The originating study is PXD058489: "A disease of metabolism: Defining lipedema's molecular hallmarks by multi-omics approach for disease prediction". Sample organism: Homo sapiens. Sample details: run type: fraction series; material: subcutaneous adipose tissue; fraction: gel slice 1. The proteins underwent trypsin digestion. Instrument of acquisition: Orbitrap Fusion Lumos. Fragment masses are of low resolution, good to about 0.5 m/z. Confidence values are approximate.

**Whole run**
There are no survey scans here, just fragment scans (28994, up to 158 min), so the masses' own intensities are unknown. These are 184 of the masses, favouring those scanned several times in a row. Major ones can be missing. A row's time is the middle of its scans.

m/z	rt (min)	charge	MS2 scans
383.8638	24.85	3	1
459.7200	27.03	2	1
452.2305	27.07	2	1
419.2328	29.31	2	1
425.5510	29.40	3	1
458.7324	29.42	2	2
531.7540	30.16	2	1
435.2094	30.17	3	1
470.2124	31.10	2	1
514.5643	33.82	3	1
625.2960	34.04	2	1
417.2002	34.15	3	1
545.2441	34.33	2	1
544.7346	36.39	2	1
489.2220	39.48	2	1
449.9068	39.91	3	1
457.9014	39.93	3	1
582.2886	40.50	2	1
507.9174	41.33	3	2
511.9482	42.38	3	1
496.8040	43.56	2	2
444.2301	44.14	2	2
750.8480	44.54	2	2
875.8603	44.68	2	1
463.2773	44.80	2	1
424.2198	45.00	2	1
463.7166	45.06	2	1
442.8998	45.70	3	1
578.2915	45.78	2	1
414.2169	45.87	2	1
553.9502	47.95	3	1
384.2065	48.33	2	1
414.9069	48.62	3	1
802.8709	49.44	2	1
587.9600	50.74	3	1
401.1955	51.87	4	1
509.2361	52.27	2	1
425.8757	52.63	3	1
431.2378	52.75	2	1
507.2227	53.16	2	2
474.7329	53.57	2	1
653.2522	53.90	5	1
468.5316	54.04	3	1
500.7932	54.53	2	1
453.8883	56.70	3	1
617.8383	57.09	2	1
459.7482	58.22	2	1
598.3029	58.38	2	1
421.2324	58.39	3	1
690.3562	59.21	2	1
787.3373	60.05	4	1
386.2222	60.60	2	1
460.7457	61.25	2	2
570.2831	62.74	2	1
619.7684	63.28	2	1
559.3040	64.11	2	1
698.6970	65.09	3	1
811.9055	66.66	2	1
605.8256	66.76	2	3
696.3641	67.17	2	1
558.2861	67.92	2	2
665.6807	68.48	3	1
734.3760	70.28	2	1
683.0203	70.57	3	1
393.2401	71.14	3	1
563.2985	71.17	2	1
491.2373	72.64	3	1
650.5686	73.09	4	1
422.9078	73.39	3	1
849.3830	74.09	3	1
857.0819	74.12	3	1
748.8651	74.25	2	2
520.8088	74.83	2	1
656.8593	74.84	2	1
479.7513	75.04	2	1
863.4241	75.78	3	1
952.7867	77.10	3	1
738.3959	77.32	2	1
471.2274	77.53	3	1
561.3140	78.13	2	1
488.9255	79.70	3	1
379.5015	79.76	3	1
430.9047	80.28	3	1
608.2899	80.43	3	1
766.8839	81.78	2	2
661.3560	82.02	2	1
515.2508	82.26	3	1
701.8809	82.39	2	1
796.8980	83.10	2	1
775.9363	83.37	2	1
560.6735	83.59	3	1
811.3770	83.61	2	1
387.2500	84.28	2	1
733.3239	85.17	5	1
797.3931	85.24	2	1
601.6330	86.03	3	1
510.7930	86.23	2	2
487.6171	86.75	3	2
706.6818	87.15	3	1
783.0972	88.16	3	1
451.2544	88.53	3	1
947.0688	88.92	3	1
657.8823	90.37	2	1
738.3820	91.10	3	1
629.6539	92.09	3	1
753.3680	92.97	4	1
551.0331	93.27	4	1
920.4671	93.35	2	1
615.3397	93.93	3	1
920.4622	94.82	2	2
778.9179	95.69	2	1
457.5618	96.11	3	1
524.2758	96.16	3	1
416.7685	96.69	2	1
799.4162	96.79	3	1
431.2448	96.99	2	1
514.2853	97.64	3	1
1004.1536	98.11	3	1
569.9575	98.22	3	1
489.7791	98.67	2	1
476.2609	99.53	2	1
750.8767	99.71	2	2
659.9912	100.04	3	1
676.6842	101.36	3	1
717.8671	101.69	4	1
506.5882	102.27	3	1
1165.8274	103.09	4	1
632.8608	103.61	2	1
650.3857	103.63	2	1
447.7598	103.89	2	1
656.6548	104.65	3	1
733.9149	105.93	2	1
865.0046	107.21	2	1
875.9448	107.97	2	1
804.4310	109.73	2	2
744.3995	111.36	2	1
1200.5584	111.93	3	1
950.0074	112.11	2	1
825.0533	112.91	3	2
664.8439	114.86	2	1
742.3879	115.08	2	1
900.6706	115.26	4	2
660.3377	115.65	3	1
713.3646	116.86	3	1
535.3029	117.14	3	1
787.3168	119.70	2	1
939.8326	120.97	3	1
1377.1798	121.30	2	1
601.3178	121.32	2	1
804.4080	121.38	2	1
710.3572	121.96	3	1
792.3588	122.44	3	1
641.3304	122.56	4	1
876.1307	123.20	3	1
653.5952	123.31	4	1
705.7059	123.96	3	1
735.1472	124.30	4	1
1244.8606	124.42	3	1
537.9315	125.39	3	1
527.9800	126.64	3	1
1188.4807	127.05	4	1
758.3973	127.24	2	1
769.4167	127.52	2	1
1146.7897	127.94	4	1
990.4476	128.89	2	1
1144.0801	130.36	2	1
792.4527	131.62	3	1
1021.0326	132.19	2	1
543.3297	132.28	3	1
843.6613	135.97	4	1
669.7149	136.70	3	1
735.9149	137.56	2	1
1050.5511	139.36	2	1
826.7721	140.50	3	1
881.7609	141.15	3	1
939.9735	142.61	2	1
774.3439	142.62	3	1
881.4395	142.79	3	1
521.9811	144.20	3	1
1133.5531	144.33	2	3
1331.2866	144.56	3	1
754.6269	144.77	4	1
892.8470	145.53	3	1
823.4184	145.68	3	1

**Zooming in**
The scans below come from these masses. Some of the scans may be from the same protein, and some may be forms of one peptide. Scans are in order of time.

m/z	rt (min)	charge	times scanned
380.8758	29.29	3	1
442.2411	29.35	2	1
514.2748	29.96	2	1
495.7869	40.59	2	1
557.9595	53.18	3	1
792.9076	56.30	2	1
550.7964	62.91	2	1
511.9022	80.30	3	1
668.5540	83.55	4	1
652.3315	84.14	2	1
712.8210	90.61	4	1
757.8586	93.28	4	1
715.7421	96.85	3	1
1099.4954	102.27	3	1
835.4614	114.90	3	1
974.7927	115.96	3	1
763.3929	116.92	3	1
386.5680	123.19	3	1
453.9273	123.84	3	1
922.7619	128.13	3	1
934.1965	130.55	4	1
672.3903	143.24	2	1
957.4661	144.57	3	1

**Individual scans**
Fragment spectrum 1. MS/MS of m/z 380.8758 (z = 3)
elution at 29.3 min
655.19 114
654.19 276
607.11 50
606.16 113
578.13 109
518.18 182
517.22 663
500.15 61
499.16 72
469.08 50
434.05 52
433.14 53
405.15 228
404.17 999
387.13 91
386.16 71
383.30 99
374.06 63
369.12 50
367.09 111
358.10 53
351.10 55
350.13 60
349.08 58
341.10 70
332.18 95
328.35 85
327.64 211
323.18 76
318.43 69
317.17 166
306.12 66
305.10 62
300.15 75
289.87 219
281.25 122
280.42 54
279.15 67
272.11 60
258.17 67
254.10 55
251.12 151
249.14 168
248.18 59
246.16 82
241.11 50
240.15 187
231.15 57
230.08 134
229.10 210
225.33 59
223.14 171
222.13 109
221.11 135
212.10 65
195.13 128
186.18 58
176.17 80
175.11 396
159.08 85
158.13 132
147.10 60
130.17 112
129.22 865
Peak assignments:
175.11 y1 +R
246.16 y2 +A
317.17 y3 +A
404.17 y4 +S
517.22 y5 +L
654.19 y6 +H
327.64 y6++
258.17 b2 +EK
369.12 b6++
229.10 y2-NH3
300.15 y3-NH3
386.16 y4-H2O
387.13 y4-NH3
341.10 b3-H2O
405.15 y4 isotope
518.18 y5 isotope
655.19 y6 isotope
Rank 1: EKTQHLSAAR
How sure: very high, 99%

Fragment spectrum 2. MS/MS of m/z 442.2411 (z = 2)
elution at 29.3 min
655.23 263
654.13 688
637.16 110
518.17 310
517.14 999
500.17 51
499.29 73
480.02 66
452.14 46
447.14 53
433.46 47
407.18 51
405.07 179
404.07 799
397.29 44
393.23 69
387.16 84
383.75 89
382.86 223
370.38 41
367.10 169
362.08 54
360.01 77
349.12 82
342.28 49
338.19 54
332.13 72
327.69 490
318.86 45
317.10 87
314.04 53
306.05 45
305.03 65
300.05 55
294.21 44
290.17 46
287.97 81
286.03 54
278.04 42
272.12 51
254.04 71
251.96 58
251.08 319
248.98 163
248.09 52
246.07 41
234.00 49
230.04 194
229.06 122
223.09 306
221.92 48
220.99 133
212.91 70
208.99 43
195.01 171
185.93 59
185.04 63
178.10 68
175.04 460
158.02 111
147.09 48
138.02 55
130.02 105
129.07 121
Compared with scan 1, the neutral mass is about 257.14 Da lighter. Recurring here: scan 1's y1, y2, y3, y4, y5, y6 and y6++.
Peak assignments:
175.04 y1 +R
246.07 y2 +A
317.10 y3 +A
404.07 y4 +S
517.14 y5 +L
654.13 y6 +H
327.69 y6++
230.04 b2 +TQ
367.10 b3 +H
158.02 y1-NH3
229.06 y2-NH3
300.05 y3-NH3
387.16 y4-NH3
499.29 y5-H2O
212.91 b2-NH3
349.12 b3-H2O
452.14 a4
405.07 y4 isotope
518.17 y5 isotope
655.23 y6 isotope
Rank 1: TQHLSAAR
How sure: very high, 99%

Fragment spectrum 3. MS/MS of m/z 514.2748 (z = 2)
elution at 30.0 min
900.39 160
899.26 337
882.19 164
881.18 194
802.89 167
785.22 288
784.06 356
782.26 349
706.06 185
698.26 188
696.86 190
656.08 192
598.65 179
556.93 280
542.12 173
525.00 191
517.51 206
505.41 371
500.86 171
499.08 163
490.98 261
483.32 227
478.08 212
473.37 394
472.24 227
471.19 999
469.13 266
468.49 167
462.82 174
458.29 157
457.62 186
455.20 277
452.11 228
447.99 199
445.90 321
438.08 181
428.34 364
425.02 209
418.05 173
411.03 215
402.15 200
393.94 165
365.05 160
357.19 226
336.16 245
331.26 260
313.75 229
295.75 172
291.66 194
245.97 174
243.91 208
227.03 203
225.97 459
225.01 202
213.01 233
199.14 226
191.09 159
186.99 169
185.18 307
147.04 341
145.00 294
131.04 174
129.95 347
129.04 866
Peak assignments:
147.04 y1 +K
245.97 y2 +V
471.19 y4 +PQ
784.06 y7 +SPE
899.26 y8 +D
243.91 b2 +KD
331.26 b3 +S
428.34 b4 +P
782.26 b7 +EPQ
129.04 y1-H2O
225.97 b2-H2O
411.03 b4-NH3
505.41 parent-H2O++
472.24 y4 isotope
900.39 y8 isotope
Rank 1: KDSPEPQVK
How sure: very high, 99%

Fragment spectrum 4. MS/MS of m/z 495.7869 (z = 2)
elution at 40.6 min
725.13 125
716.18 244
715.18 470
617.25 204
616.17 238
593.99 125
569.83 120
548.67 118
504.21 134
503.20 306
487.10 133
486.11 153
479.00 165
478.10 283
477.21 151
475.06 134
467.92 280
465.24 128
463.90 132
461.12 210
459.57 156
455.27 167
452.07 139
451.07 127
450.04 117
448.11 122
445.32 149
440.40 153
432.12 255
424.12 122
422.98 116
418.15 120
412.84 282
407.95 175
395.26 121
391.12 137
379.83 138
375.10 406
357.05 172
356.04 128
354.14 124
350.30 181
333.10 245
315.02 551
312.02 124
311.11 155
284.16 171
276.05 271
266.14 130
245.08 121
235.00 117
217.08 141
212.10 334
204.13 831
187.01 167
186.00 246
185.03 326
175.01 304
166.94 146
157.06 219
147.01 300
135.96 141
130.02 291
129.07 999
Peak assignments:
147.01 y1 +K
204.13 y2 +G
333.10 y3 +E
432.12 y4 +V
503.20 y5 +A
715.18 y7 +VL
276.05 b2 +M[+15.9949]K
375.10 b3 +V
129.07 y1-H2O
357.05 b3-H2O
504.21 y5 isotope
716.18 y7 isotope
Rank 1: M[+15.9949]KVLAVEGK
How sure: very high, 99%

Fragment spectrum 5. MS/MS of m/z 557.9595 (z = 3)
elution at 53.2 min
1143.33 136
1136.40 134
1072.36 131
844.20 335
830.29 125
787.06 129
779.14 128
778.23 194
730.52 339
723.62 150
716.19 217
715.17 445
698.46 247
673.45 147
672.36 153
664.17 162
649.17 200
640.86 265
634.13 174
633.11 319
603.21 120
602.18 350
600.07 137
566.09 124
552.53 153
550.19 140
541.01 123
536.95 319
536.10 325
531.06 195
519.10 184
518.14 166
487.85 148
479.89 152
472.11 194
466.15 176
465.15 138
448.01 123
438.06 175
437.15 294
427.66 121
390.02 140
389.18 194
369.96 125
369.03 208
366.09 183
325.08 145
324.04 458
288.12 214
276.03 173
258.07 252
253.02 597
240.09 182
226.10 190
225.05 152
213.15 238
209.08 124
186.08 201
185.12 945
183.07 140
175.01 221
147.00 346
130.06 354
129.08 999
Peak assignments:
147.00 y1 +K
276.03 y2 +E
389.18 y3 +I
664.17 y5 +KM[+15.9949]
730.52 y12++
787.06 y13++ +I
213.15 b2 +VI
465.15 b4 +DH
649.17 b6 +AI
778.23 b7 +E
633.11 b11-H2O++
185.12 a2
437.15 a4
518.14 b5-H2O or y4-H2O
536.10 y4 or b5
1136.40 y9 or b10
Rank 1: VIDHAIETEKM[+15.9949]IEK
How sure: very high, 99%

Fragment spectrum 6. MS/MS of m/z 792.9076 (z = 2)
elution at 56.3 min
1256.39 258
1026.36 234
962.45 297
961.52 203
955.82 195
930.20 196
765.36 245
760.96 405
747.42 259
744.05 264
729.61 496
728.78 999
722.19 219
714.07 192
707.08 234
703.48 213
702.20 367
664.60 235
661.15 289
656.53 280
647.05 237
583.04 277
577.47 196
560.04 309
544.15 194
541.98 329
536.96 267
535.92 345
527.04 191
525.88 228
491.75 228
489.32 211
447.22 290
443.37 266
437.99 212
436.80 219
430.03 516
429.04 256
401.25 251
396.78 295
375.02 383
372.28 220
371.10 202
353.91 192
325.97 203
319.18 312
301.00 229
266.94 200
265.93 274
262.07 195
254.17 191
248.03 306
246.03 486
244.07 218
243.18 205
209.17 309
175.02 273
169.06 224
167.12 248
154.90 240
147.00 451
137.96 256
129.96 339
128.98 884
Peak assignments:
147.00 y1 +K
262.07 y2 +D
319.18 y3 +G
447.22 y4 +Q
560.04 y5 +I
930.20 y9
265.93 b2 +HK
128.98 y1-H2O
244.07 y2-H2O
301.00 y3-H2O
429.04 y4-H2O
248.03 b2-H2O
430.03 y8++ or y4-NH3
Rank 1: HKLM[+15.9949]EADIAIQGDK
How sure: very high, 99%

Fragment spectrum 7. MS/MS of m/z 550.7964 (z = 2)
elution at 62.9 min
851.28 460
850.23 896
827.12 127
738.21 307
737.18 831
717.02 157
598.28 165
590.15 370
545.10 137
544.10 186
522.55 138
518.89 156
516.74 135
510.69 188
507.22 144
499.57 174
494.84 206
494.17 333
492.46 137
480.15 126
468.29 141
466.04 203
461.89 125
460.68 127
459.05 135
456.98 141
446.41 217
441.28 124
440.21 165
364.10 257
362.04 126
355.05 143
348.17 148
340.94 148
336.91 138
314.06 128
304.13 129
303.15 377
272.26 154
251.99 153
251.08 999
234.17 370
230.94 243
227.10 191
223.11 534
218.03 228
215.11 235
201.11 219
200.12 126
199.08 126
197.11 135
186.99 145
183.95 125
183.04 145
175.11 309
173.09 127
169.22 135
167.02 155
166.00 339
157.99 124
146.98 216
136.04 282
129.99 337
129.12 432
Peak assignments:
175.11 y1 +R
303.15 y2 +Q
590.15 y5 +ASE
737.18 y6 +F
850.23 y7 +L
494.17 y8++ +H
251.08 b2 +LH
364.10 b3 +L
157.99 y1-NH3
223.11 a2
738.21 y6 isotope
851.28 y7 isotope
Rank 1: LHLFASEQR
How sure: very high, 99%

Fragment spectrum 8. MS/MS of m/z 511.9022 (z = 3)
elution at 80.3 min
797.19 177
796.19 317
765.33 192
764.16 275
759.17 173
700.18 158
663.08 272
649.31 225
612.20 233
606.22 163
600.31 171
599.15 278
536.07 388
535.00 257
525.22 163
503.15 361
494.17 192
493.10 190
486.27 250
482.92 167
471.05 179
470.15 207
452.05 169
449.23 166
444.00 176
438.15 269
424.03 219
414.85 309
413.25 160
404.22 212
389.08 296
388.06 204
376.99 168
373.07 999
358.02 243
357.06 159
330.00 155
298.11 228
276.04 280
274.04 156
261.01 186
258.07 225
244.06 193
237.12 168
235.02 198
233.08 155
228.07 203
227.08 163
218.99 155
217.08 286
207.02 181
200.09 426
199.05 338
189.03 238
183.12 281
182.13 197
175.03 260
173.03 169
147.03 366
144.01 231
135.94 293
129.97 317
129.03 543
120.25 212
Peak assignments:
147.03 y1 +K
452.05 y4 +SM[+15.9949]A
599.15 y5 +M[+15.9949]
414.85 y8++ +TGA
536.07 y11++ +SGV
217.08 b2 +DT
404.22 b8++
129.03 y1-H2O
200.09 y2-H2O
199.05 b2-H2O
298.11 b3-H2O
189.03 a2
Rank 1: DTVFSGVTGAM[+15.9949]SM[+15.9949]AK
How sure: very high, 99%

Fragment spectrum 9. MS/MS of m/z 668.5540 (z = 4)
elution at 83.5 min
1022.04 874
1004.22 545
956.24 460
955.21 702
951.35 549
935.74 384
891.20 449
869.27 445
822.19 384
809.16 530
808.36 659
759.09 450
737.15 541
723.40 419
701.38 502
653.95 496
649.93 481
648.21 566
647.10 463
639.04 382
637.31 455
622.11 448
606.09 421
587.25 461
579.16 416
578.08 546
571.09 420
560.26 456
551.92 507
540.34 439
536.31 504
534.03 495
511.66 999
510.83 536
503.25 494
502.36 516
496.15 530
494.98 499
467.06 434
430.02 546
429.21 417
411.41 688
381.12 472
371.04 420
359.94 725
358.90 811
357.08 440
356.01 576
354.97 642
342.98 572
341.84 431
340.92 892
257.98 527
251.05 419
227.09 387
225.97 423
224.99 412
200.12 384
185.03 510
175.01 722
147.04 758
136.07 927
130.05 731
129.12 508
Peak assignments:
147.04 y1 +K
622.11 y5
737.15 y6 +D
808.36 y7 +A
955.21 y8 +M[+15.9949]
510.83 b4
822.19 b7 +SHS
511.66 b9++ +LS
560.26 b10++ +P
637.31 b12++ +PG
224.99 a2
956.24 y8 isotope
Rank 1: HDEESHSLSPPGENTVM[+15.9949]ADSFQIK
How sure: very high, 99%

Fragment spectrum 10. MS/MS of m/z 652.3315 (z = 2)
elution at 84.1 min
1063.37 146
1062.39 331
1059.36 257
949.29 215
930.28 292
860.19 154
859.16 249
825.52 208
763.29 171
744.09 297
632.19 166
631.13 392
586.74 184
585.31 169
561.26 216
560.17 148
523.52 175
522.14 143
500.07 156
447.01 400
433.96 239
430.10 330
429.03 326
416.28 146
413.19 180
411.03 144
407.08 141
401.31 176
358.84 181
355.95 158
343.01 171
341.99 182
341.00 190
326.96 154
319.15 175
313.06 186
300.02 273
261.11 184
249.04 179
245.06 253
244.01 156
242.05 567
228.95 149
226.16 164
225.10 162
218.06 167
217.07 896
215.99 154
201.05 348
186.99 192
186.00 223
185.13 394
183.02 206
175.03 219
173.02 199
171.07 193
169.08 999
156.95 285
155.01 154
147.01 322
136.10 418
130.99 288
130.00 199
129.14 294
Relative to scan 6, this peptide measures about 281.15 Da lighter. Recurring here: scan 6's y1, y3, y4 and y9.
Peak assignments:
147.01 y1 +K
319.15 y3 +GD
447.01 y4 +Q
631.13 y6 +AI
859.16 y8 +DI
430.10 y8++
930.28 y9 +A
1059.36 y10 +E
245.06 b2 +LM
244.01 y2-H2O
355.95 b3-H2O
217.07 a2
560.17 y5 or b5
744.09 b7 or y7
632.19 y6 isotope
860.19 y8 isotope
Rank 1: LMEADIAIQGDK
How sure: very high, 99%

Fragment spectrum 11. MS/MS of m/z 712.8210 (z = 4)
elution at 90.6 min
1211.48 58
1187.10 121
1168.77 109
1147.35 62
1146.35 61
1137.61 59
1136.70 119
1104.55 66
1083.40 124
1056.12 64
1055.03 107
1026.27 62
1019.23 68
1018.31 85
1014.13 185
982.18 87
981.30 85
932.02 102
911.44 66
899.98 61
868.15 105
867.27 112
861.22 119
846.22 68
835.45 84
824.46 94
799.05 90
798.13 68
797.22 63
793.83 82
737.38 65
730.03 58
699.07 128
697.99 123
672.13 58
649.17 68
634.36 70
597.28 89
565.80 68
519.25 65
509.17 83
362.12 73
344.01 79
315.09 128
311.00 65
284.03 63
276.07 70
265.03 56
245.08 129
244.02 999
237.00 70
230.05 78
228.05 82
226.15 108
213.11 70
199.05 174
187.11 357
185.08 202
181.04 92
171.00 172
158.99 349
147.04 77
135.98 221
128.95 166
Peak assignments:
147.04 y1 +K
519.25 y4 +M[+15.9949]KP
634.36 y5 +D
730.03 y12++
793.83 y13++ +Q
867.27 y14++ +F
932.02 y15++ +E
1168.77 y18++ +YM[+15.9949]Y
187.11 b2 +DA
315.09 b4 +GA
128.95 y1-H2O
158.99 a2
226.15 y2-H2O or b3-H2O
244.02 y2 or b3
135.98 imm. Y
Rank 1: DAGAPTYM[+15.9949]YEFQYRPSFSSDM[+15.9949]KPK
How sure: very high, 99%

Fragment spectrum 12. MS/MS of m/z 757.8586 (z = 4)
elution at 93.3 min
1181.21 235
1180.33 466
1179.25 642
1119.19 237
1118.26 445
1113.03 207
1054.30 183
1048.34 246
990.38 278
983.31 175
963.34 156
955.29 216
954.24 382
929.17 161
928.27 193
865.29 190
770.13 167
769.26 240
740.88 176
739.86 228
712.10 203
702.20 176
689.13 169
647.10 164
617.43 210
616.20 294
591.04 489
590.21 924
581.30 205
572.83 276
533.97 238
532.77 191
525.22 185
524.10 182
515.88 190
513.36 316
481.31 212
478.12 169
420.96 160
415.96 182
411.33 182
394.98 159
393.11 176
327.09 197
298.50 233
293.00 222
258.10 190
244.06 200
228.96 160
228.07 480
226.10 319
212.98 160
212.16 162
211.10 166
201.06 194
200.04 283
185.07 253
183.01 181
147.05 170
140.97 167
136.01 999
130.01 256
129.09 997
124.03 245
Peak assignments:
147.05 y1 +K
478.12 y4 +DES
712.10 y6 +PH
769.26 y7 +G
954.24 y9 +GQ
1179.25 y11 +PQ
590.21 y11++
226.10 b2 +KP
524.10 b9++
1118.26 b10 +A
129.09 y1-H2O
136.01 imm. Y
955.29 y9 isotope
1119.19 b10 isotope
1180.33 y11 isotope
Rank 1: KPPM[+15.9949]M[+15.9949]SIDDAYEVLNLPQGQGPHDESK
How sure: high, 90%

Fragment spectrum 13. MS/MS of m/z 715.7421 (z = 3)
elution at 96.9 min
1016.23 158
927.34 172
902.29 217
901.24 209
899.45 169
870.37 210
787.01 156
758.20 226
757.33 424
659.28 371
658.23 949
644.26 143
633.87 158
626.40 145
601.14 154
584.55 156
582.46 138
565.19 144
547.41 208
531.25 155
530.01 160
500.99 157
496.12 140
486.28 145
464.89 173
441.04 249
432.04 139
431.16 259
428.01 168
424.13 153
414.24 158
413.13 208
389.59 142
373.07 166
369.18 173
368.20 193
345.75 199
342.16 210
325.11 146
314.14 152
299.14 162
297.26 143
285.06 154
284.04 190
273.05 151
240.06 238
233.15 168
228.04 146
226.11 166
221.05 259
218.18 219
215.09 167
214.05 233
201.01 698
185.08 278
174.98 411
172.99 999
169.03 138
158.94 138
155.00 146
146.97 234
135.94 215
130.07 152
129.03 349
Peak assignments:
146.97 y1 +K
218.18 y2 +A
431.16 y4 +NV
658.23 y7 +GAV
757.33 y8 +V
870.37 y9 +L
927.34 y10 +G
565.19 y12++ +TT
787.01 y16++
201.01 b2 +TV
314.14 b3 +L
129.03 y1-H2O
299.14 y3-H2O
413.13 y4-H2O
172.99 a2
659.28 y7 isotope
758.20 y8 isotope
Rank 1: TVLTGTKDTVTTGLVGAVNVAK
How sure: very high, 99%

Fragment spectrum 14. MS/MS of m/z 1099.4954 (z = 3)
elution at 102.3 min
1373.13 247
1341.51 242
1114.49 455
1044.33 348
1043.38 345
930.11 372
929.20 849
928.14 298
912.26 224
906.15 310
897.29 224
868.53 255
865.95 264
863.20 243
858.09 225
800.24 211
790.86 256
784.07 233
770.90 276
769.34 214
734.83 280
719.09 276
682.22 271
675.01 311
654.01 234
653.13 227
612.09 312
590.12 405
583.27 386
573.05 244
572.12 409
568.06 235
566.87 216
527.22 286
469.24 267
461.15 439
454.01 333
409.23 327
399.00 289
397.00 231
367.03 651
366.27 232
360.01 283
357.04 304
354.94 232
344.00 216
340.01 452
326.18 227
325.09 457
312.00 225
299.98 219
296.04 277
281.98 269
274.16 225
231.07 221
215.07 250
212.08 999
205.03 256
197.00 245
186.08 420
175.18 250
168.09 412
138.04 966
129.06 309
Peak assignments:
461.15 y4
590.12 y5 +E
719.09 y6 +E
929.20 y8 +PL
1043.38 y9 +N
1114.49 y10 +A
1341.51 y12 +NI
800.24 b14++
129.06 y1-H2O
912.26 y8-NH3
790.86 b14-H2O++
231.07 y4++ or y2-NH3
360.01 y6++ or b6++
930.11 y8 isotope
Rank 1: ENDPM[+15.9949]DSHQSQESPNLENIANPLEENVTK at M+1
How sure: moderate, 80%
Not ruled out: none of these, very low, 20%

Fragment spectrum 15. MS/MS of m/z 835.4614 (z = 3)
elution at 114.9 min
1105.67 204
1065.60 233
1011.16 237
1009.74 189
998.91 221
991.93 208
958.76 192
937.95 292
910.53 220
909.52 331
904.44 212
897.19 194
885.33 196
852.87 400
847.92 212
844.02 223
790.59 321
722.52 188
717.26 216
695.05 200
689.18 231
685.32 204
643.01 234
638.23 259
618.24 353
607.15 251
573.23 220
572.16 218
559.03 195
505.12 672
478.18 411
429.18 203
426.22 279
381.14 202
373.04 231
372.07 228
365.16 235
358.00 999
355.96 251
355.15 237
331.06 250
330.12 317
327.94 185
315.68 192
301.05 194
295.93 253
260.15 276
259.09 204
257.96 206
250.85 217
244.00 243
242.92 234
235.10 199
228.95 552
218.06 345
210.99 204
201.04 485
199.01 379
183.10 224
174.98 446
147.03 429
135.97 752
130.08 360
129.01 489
Peak assignments:
147.03 y1 +K
260.15 y2 +L
330.12 b3 +EEA
852.87 b16++
129.01 y1-H2O
355.15 y3-H2O
844.02 b16-H2O++
573.23 b5 or b11++
Rank 1: EEAKDSKQN[+0.9840]GGLIPVHSLNLLLK
How sure: low, 55%
Not ruled out: EEAKDSKQ[+0.9840]NGGLIPVHSLNLLLK, very low, 5%; none of these, low, 40%
The peaks do not settle the modification site.

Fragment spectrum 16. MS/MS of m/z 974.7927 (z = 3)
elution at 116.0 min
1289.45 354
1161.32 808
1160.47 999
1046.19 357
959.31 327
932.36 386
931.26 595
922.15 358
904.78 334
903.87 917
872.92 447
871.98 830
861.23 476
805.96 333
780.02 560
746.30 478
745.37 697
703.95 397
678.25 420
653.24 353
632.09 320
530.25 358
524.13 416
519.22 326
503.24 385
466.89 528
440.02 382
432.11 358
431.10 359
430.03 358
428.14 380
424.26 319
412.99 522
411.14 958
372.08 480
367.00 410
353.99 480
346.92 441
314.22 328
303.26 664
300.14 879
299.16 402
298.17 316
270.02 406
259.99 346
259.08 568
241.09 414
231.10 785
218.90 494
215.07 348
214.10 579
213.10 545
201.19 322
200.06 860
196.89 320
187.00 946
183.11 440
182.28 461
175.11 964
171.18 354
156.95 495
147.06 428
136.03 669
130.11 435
Peak assignments:
175.11 y1 +R
303.26 y2 +K
632.09 y5 +SIE
745.37 y6 +L
931.26 y8 +AD
1160.47 y11 +GGD
1289.45 y12 +E
903.87 y17++
259.08 b2 +EE
372.08 b3 +L
231.10 a2
932.36 y8 isotope
1161.32 y11 isotope
Rank 1: EELGELFAQVPSM[+15.9949]GEEGGDADLSIEKR
How sure: very high, 99%

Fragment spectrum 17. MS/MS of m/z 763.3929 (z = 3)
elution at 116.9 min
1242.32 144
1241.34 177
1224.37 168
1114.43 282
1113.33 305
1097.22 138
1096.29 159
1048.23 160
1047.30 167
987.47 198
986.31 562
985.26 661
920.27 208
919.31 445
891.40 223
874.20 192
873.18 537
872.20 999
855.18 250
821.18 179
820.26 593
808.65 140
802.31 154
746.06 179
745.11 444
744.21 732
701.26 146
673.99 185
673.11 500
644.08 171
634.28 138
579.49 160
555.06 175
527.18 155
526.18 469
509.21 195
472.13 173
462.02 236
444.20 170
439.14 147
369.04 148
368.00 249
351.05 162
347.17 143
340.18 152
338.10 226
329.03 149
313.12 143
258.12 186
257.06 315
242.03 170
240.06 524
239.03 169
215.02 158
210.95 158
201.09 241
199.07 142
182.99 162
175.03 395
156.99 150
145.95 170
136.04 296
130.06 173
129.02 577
Peak assignments:
175.03 y1 +R
338.10 y2 +Y
439.14 y3 +T
526.18 y4 +S
673.11 y5 +F
744.21 y6 +A
872.20 y7 +Q
985.26 y8 +L
1113.33 y9 +Q
1241.34 y10 +Q
347.17 b3 +KFA
462.02 b4 +N[+0.9840]
820.26 b8
919.31 b9 +V
1047.30 b10 +Q
808.65 b15++
156.99 y1-H2O
855.18 y7-NH3
1096.29 y9-NH3
329.03 b3-H2O
802.31 b8-H2O
136.04 imm. Y
527.18 y4 isotope
673.99 y5 isotope
745.11 y6 isotope
821.18 b8 isotope
873.18 y7 isotope
920.27 b9 isotope
1097.22 y9-NH3 isotope
1242.32 y10 isotope
Rank 1: KFAN[+0.9840]SLTGVQQQLQAFSTYR
How sure: high, 90%

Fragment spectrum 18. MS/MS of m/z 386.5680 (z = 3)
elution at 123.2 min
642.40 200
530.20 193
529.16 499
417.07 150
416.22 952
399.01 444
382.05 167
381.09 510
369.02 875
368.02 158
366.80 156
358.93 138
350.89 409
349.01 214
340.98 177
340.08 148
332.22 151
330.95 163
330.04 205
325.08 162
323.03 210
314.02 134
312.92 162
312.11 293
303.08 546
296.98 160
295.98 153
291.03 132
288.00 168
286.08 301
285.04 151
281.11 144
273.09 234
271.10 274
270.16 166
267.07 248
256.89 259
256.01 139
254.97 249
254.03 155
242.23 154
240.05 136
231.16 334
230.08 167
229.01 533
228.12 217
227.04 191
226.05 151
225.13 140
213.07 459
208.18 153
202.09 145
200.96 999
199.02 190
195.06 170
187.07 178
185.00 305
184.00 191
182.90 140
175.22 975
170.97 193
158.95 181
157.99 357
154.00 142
Peak assignments:
175.22 y1 +R
303.08 y2 +Q
416.22 y3 +L
529.16 y4 +I
642.40 y5 +L
229.01 b2 +DL
330.04 b3 +T
285.04 y2-H2O
312.11 b3-H2O
200.96 a2
530.20 y4 isotope
Rank 1: DLTSVLILQR
How sure: very high, 99%

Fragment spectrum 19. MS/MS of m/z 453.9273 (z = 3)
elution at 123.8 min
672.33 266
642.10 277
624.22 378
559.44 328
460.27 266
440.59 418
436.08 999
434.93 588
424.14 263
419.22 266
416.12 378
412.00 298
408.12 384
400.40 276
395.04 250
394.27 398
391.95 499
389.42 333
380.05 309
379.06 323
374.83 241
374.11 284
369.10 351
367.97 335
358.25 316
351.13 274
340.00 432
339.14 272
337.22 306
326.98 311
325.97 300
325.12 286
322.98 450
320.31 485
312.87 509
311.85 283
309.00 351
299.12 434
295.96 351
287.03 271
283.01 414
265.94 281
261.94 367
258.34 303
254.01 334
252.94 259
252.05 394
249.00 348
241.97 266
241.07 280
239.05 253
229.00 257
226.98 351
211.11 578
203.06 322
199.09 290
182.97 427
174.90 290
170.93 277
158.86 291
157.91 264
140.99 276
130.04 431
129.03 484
Peak assignments:
389.42 y3 +LTR
312.87 b7++
369.10 y6++ or b8++
Rank 1: SGGLPLVLSM[+15.9949]LTR
How sure: high, 90%

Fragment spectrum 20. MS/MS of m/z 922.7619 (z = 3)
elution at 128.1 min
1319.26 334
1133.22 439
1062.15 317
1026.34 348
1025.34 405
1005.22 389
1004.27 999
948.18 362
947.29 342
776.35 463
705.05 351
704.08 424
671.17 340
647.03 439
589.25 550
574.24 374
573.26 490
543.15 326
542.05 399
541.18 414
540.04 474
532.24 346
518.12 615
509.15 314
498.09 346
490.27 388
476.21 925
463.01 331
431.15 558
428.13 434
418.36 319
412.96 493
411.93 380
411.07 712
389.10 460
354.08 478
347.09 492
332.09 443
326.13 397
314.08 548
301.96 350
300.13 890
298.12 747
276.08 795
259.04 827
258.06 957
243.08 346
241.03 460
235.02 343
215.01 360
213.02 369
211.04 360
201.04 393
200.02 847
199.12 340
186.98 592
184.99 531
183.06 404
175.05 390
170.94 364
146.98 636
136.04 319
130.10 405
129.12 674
Compared with scan 16, the neutral mass is about 156.09 Da lighter. Moved by the same mass: scan 16's y2 to 146.98 (y1 here), y5 to 476.21 (y4 here), y6 to 589.25 (y5 here), y11 to 1004.27 (y10 here).
Peak assignments:
146.98 y1 +K
276.08 y2 +E
389.10 y3 +I
476.21 y4 +S
589.25 y5 +L
947.29 y9
1004.27 y10 +G
1319.26 y25++
671.17 b6
241.03 b2-H2O
354.08 b3-H2O
1005.22 y10 isotope
Rank 1: EELGELFAQVPSM[+15.9949]GEEGGDADLSIEK
How sure: high, 90%

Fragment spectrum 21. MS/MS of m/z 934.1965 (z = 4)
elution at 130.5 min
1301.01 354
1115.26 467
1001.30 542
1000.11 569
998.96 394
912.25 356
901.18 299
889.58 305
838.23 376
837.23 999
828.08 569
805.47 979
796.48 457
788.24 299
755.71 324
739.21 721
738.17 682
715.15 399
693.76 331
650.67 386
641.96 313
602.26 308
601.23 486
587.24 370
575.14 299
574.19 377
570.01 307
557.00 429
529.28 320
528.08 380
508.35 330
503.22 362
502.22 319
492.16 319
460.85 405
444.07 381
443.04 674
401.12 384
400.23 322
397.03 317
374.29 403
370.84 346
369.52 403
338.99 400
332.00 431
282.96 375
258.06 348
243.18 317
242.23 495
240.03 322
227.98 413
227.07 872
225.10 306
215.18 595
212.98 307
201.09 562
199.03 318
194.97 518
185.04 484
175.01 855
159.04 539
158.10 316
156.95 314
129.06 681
Peak assignments:
175.01 y1 +R
401.12 y3 +LL
502.22 y4 +T
601.23 y5 +V
738.17 y6 +H
1115.26 y9 +DFD
460.85 b4
159.04 imm. W
Rank 1: ETDDLEQWISEKELVASSPEM[+15.9949]GQDFDHVTLLR
How sure: high, 90%

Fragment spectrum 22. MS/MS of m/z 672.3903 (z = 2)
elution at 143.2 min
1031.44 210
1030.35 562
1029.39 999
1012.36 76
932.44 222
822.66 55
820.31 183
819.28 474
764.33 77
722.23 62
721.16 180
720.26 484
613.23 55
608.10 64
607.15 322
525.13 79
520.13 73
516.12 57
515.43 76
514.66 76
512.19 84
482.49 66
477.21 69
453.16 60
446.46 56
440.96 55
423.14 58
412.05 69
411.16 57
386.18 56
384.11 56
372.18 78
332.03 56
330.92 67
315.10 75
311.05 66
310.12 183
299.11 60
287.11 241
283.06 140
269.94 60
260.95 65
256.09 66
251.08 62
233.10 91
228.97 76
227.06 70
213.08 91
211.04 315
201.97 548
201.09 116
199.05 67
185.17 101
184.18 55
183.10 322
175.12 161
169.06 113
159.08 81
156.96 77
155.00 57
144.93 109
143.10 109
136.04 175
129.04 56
Peak assignments:
175.12 y1 +R
520.13 y4 +MLT
607.15 y5 +S
720.26 y6 +L
819.28 y7 +V
932.44 y8 +L
1029.39 y9 +P
144.93 b2 +SG
201.97 b3 +G
315.10 b4 +L
412.05 b5 +P
525.13 b6 +L
156.96 y1-H2O
372.18 y3-NH3
1012.36 y9-NH3
287.11 a4
384.11 a5
608.10 y5 isotope
721.16 y6 isotope
820.31 y7 isotope
1030.35 y9 isotope
Rank 1: SGGLPLVLSMLTR
How sure: very high, 99%

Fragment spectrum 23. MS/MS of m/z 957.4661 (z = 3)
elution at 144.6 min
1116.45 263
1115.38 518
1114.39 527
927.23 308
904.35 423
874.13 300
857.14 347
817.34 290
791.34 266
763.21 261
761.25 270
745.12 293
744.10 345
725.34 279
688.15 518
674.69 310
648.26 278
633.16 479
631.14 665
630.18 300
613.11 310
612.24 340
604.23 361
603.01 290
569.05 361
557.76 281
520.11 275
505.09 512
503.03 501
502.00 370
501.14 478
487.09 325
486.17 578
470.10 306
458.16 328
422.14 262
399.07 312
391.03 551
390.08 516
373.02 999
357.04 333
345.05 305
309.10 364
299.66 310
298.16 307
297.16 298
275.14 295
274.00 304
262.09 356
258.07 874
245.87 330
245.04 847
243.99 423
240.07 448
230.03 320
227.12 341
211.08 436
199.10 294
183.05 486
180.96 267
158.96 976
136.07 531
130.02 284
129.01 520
Peak assignments:
390.08 y3 +DQK
503.03 y4 +L
631.14 y5 +Q
688.15 y6 +G
817.34 y7 +E
904.35 y8 +S
1114.39 y10 +PL
557.76 y10++
258.07 b2 +QE
648.26 b5 +FGW
761.25 b6 +L
874.13 b7 +I
927.23 b15++
230.03 a2
136.07 imm. Y
158.96 imm. W
Rank 1: QEFGWLIPM[+15.9949]QLM[+15.9949]SYPLSEGQLDQK
How sure: very high, 99%

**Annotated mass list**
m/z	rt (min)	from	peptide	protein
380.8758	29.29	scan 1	EKTQHLSAAR	SPTB
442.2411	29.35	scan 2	TQHLSAAR	SPTB
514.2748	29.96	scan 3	KDSPEPQVK	CLMN
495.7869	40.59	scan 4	M[+15.9949]KVLAVEGK	SPTB
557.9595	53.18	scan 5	VIDHAIETEKM[+15.9949]IEK	SPTB
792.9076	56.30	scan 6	HKLM[+15.9949]EADIAIQGDK	SPTB
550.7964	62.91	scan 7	LHLFASEQR	DNAJC13
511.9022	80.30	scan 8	DTVFSGVTGAM[+15.9949]SM[+15.9949]AK	PLIN4
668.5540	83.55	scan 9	HDEESHSLSPPGENTVM[+15.9949]ADSFQIK	CLMN
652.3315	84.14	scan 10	LMEADIAIQGDK	SPTB
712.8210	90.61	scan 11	DAGAPTYM[+15.9949]YEFQYRPSFSSDM[+15.9949]KPK	CES1
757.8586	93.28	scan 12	KPPM[+15.9949]M[+15.9949]SIDDAYEVLNLPQGQGPHDESK	DNAJC13
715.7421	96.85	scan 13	TVLTGTKDTVTTGLVGAVNVAK	PLIN4
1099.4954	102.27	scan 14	ENDPM[+15.9949]DSHQSQESPNLENIANPLEENVTK at M+1 (uncertain)	CLMN, if the peptide is right
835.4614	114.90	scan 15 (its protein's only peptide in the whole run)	EEAKDSKQN[+0.9840]GGLIPVHSLNLLLK (uncertain)	VPS13A, if the peptide is right (rests on one peptide)
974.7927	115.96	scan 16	EELGELFAQVPSM[+15.9949]GEEGGDADLSIEKR	SPTB
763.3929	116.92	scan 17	KFAN[+0.9840]SLTGVQQQLQAFSTYR	SPTB
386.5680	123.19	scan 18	DLTSVLILQR	SPTB
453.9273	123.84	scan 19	SGGLPLVLSM[+15.9949]LTR	USP9X
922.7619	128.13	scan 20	EELGELFAQVPSM[+15.9949]GEEGGDADLSIEK	SPTB
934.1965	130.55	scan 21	ETDDLEQWISEKELVASSPEM[+15.9949]GQDFDHVTLLR	SPTB
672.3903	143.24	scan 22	SGGLPLVLSMLTR	USP9X
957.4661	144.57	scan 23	QEFGWLIPM[+15.9949]QLM[+15.9949]SYPLSEGQLDQK	CES1

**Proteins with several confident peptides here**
- Scans 1, 2, 4, 5, 6, 10, 16, 17, 18, 20 and 21: 11 peptides of Spectrin beta chain, erythrocytic (SPTB, P11277). These scans cover residues 280-288, 293-306, 329-348, 570-583, 668-677, 1370-1379, 1433-1459 and 1698-1729 of its 2137 residues.
- Scans 3 and 9: 2 peptides of Calmin (CLMN, Q96JQ2). These scans cover residues 518-541 and 617-625 of its 1002 residues. Scan 14 may belong here too.
- Scans 7 and 12: 2 peptides of DnaJ homolog subfamily C member 13 (DNAJC13, O75165). These scans cover residues 179-187 and 1293-1319 of its 2243 residues.
- Scans 8 and 13: 2 peptides of Perilipin-4 (PLIN4, Q96Q06). These scans cover residues 592-613 and 995-1009 of its 1371 residues.
- Scans 11 and 23: 2 peptides of Liver carboxylesterase 1 (CES1, P23141). These scans cover residues 353-376 and 439-462 of its 567 residues.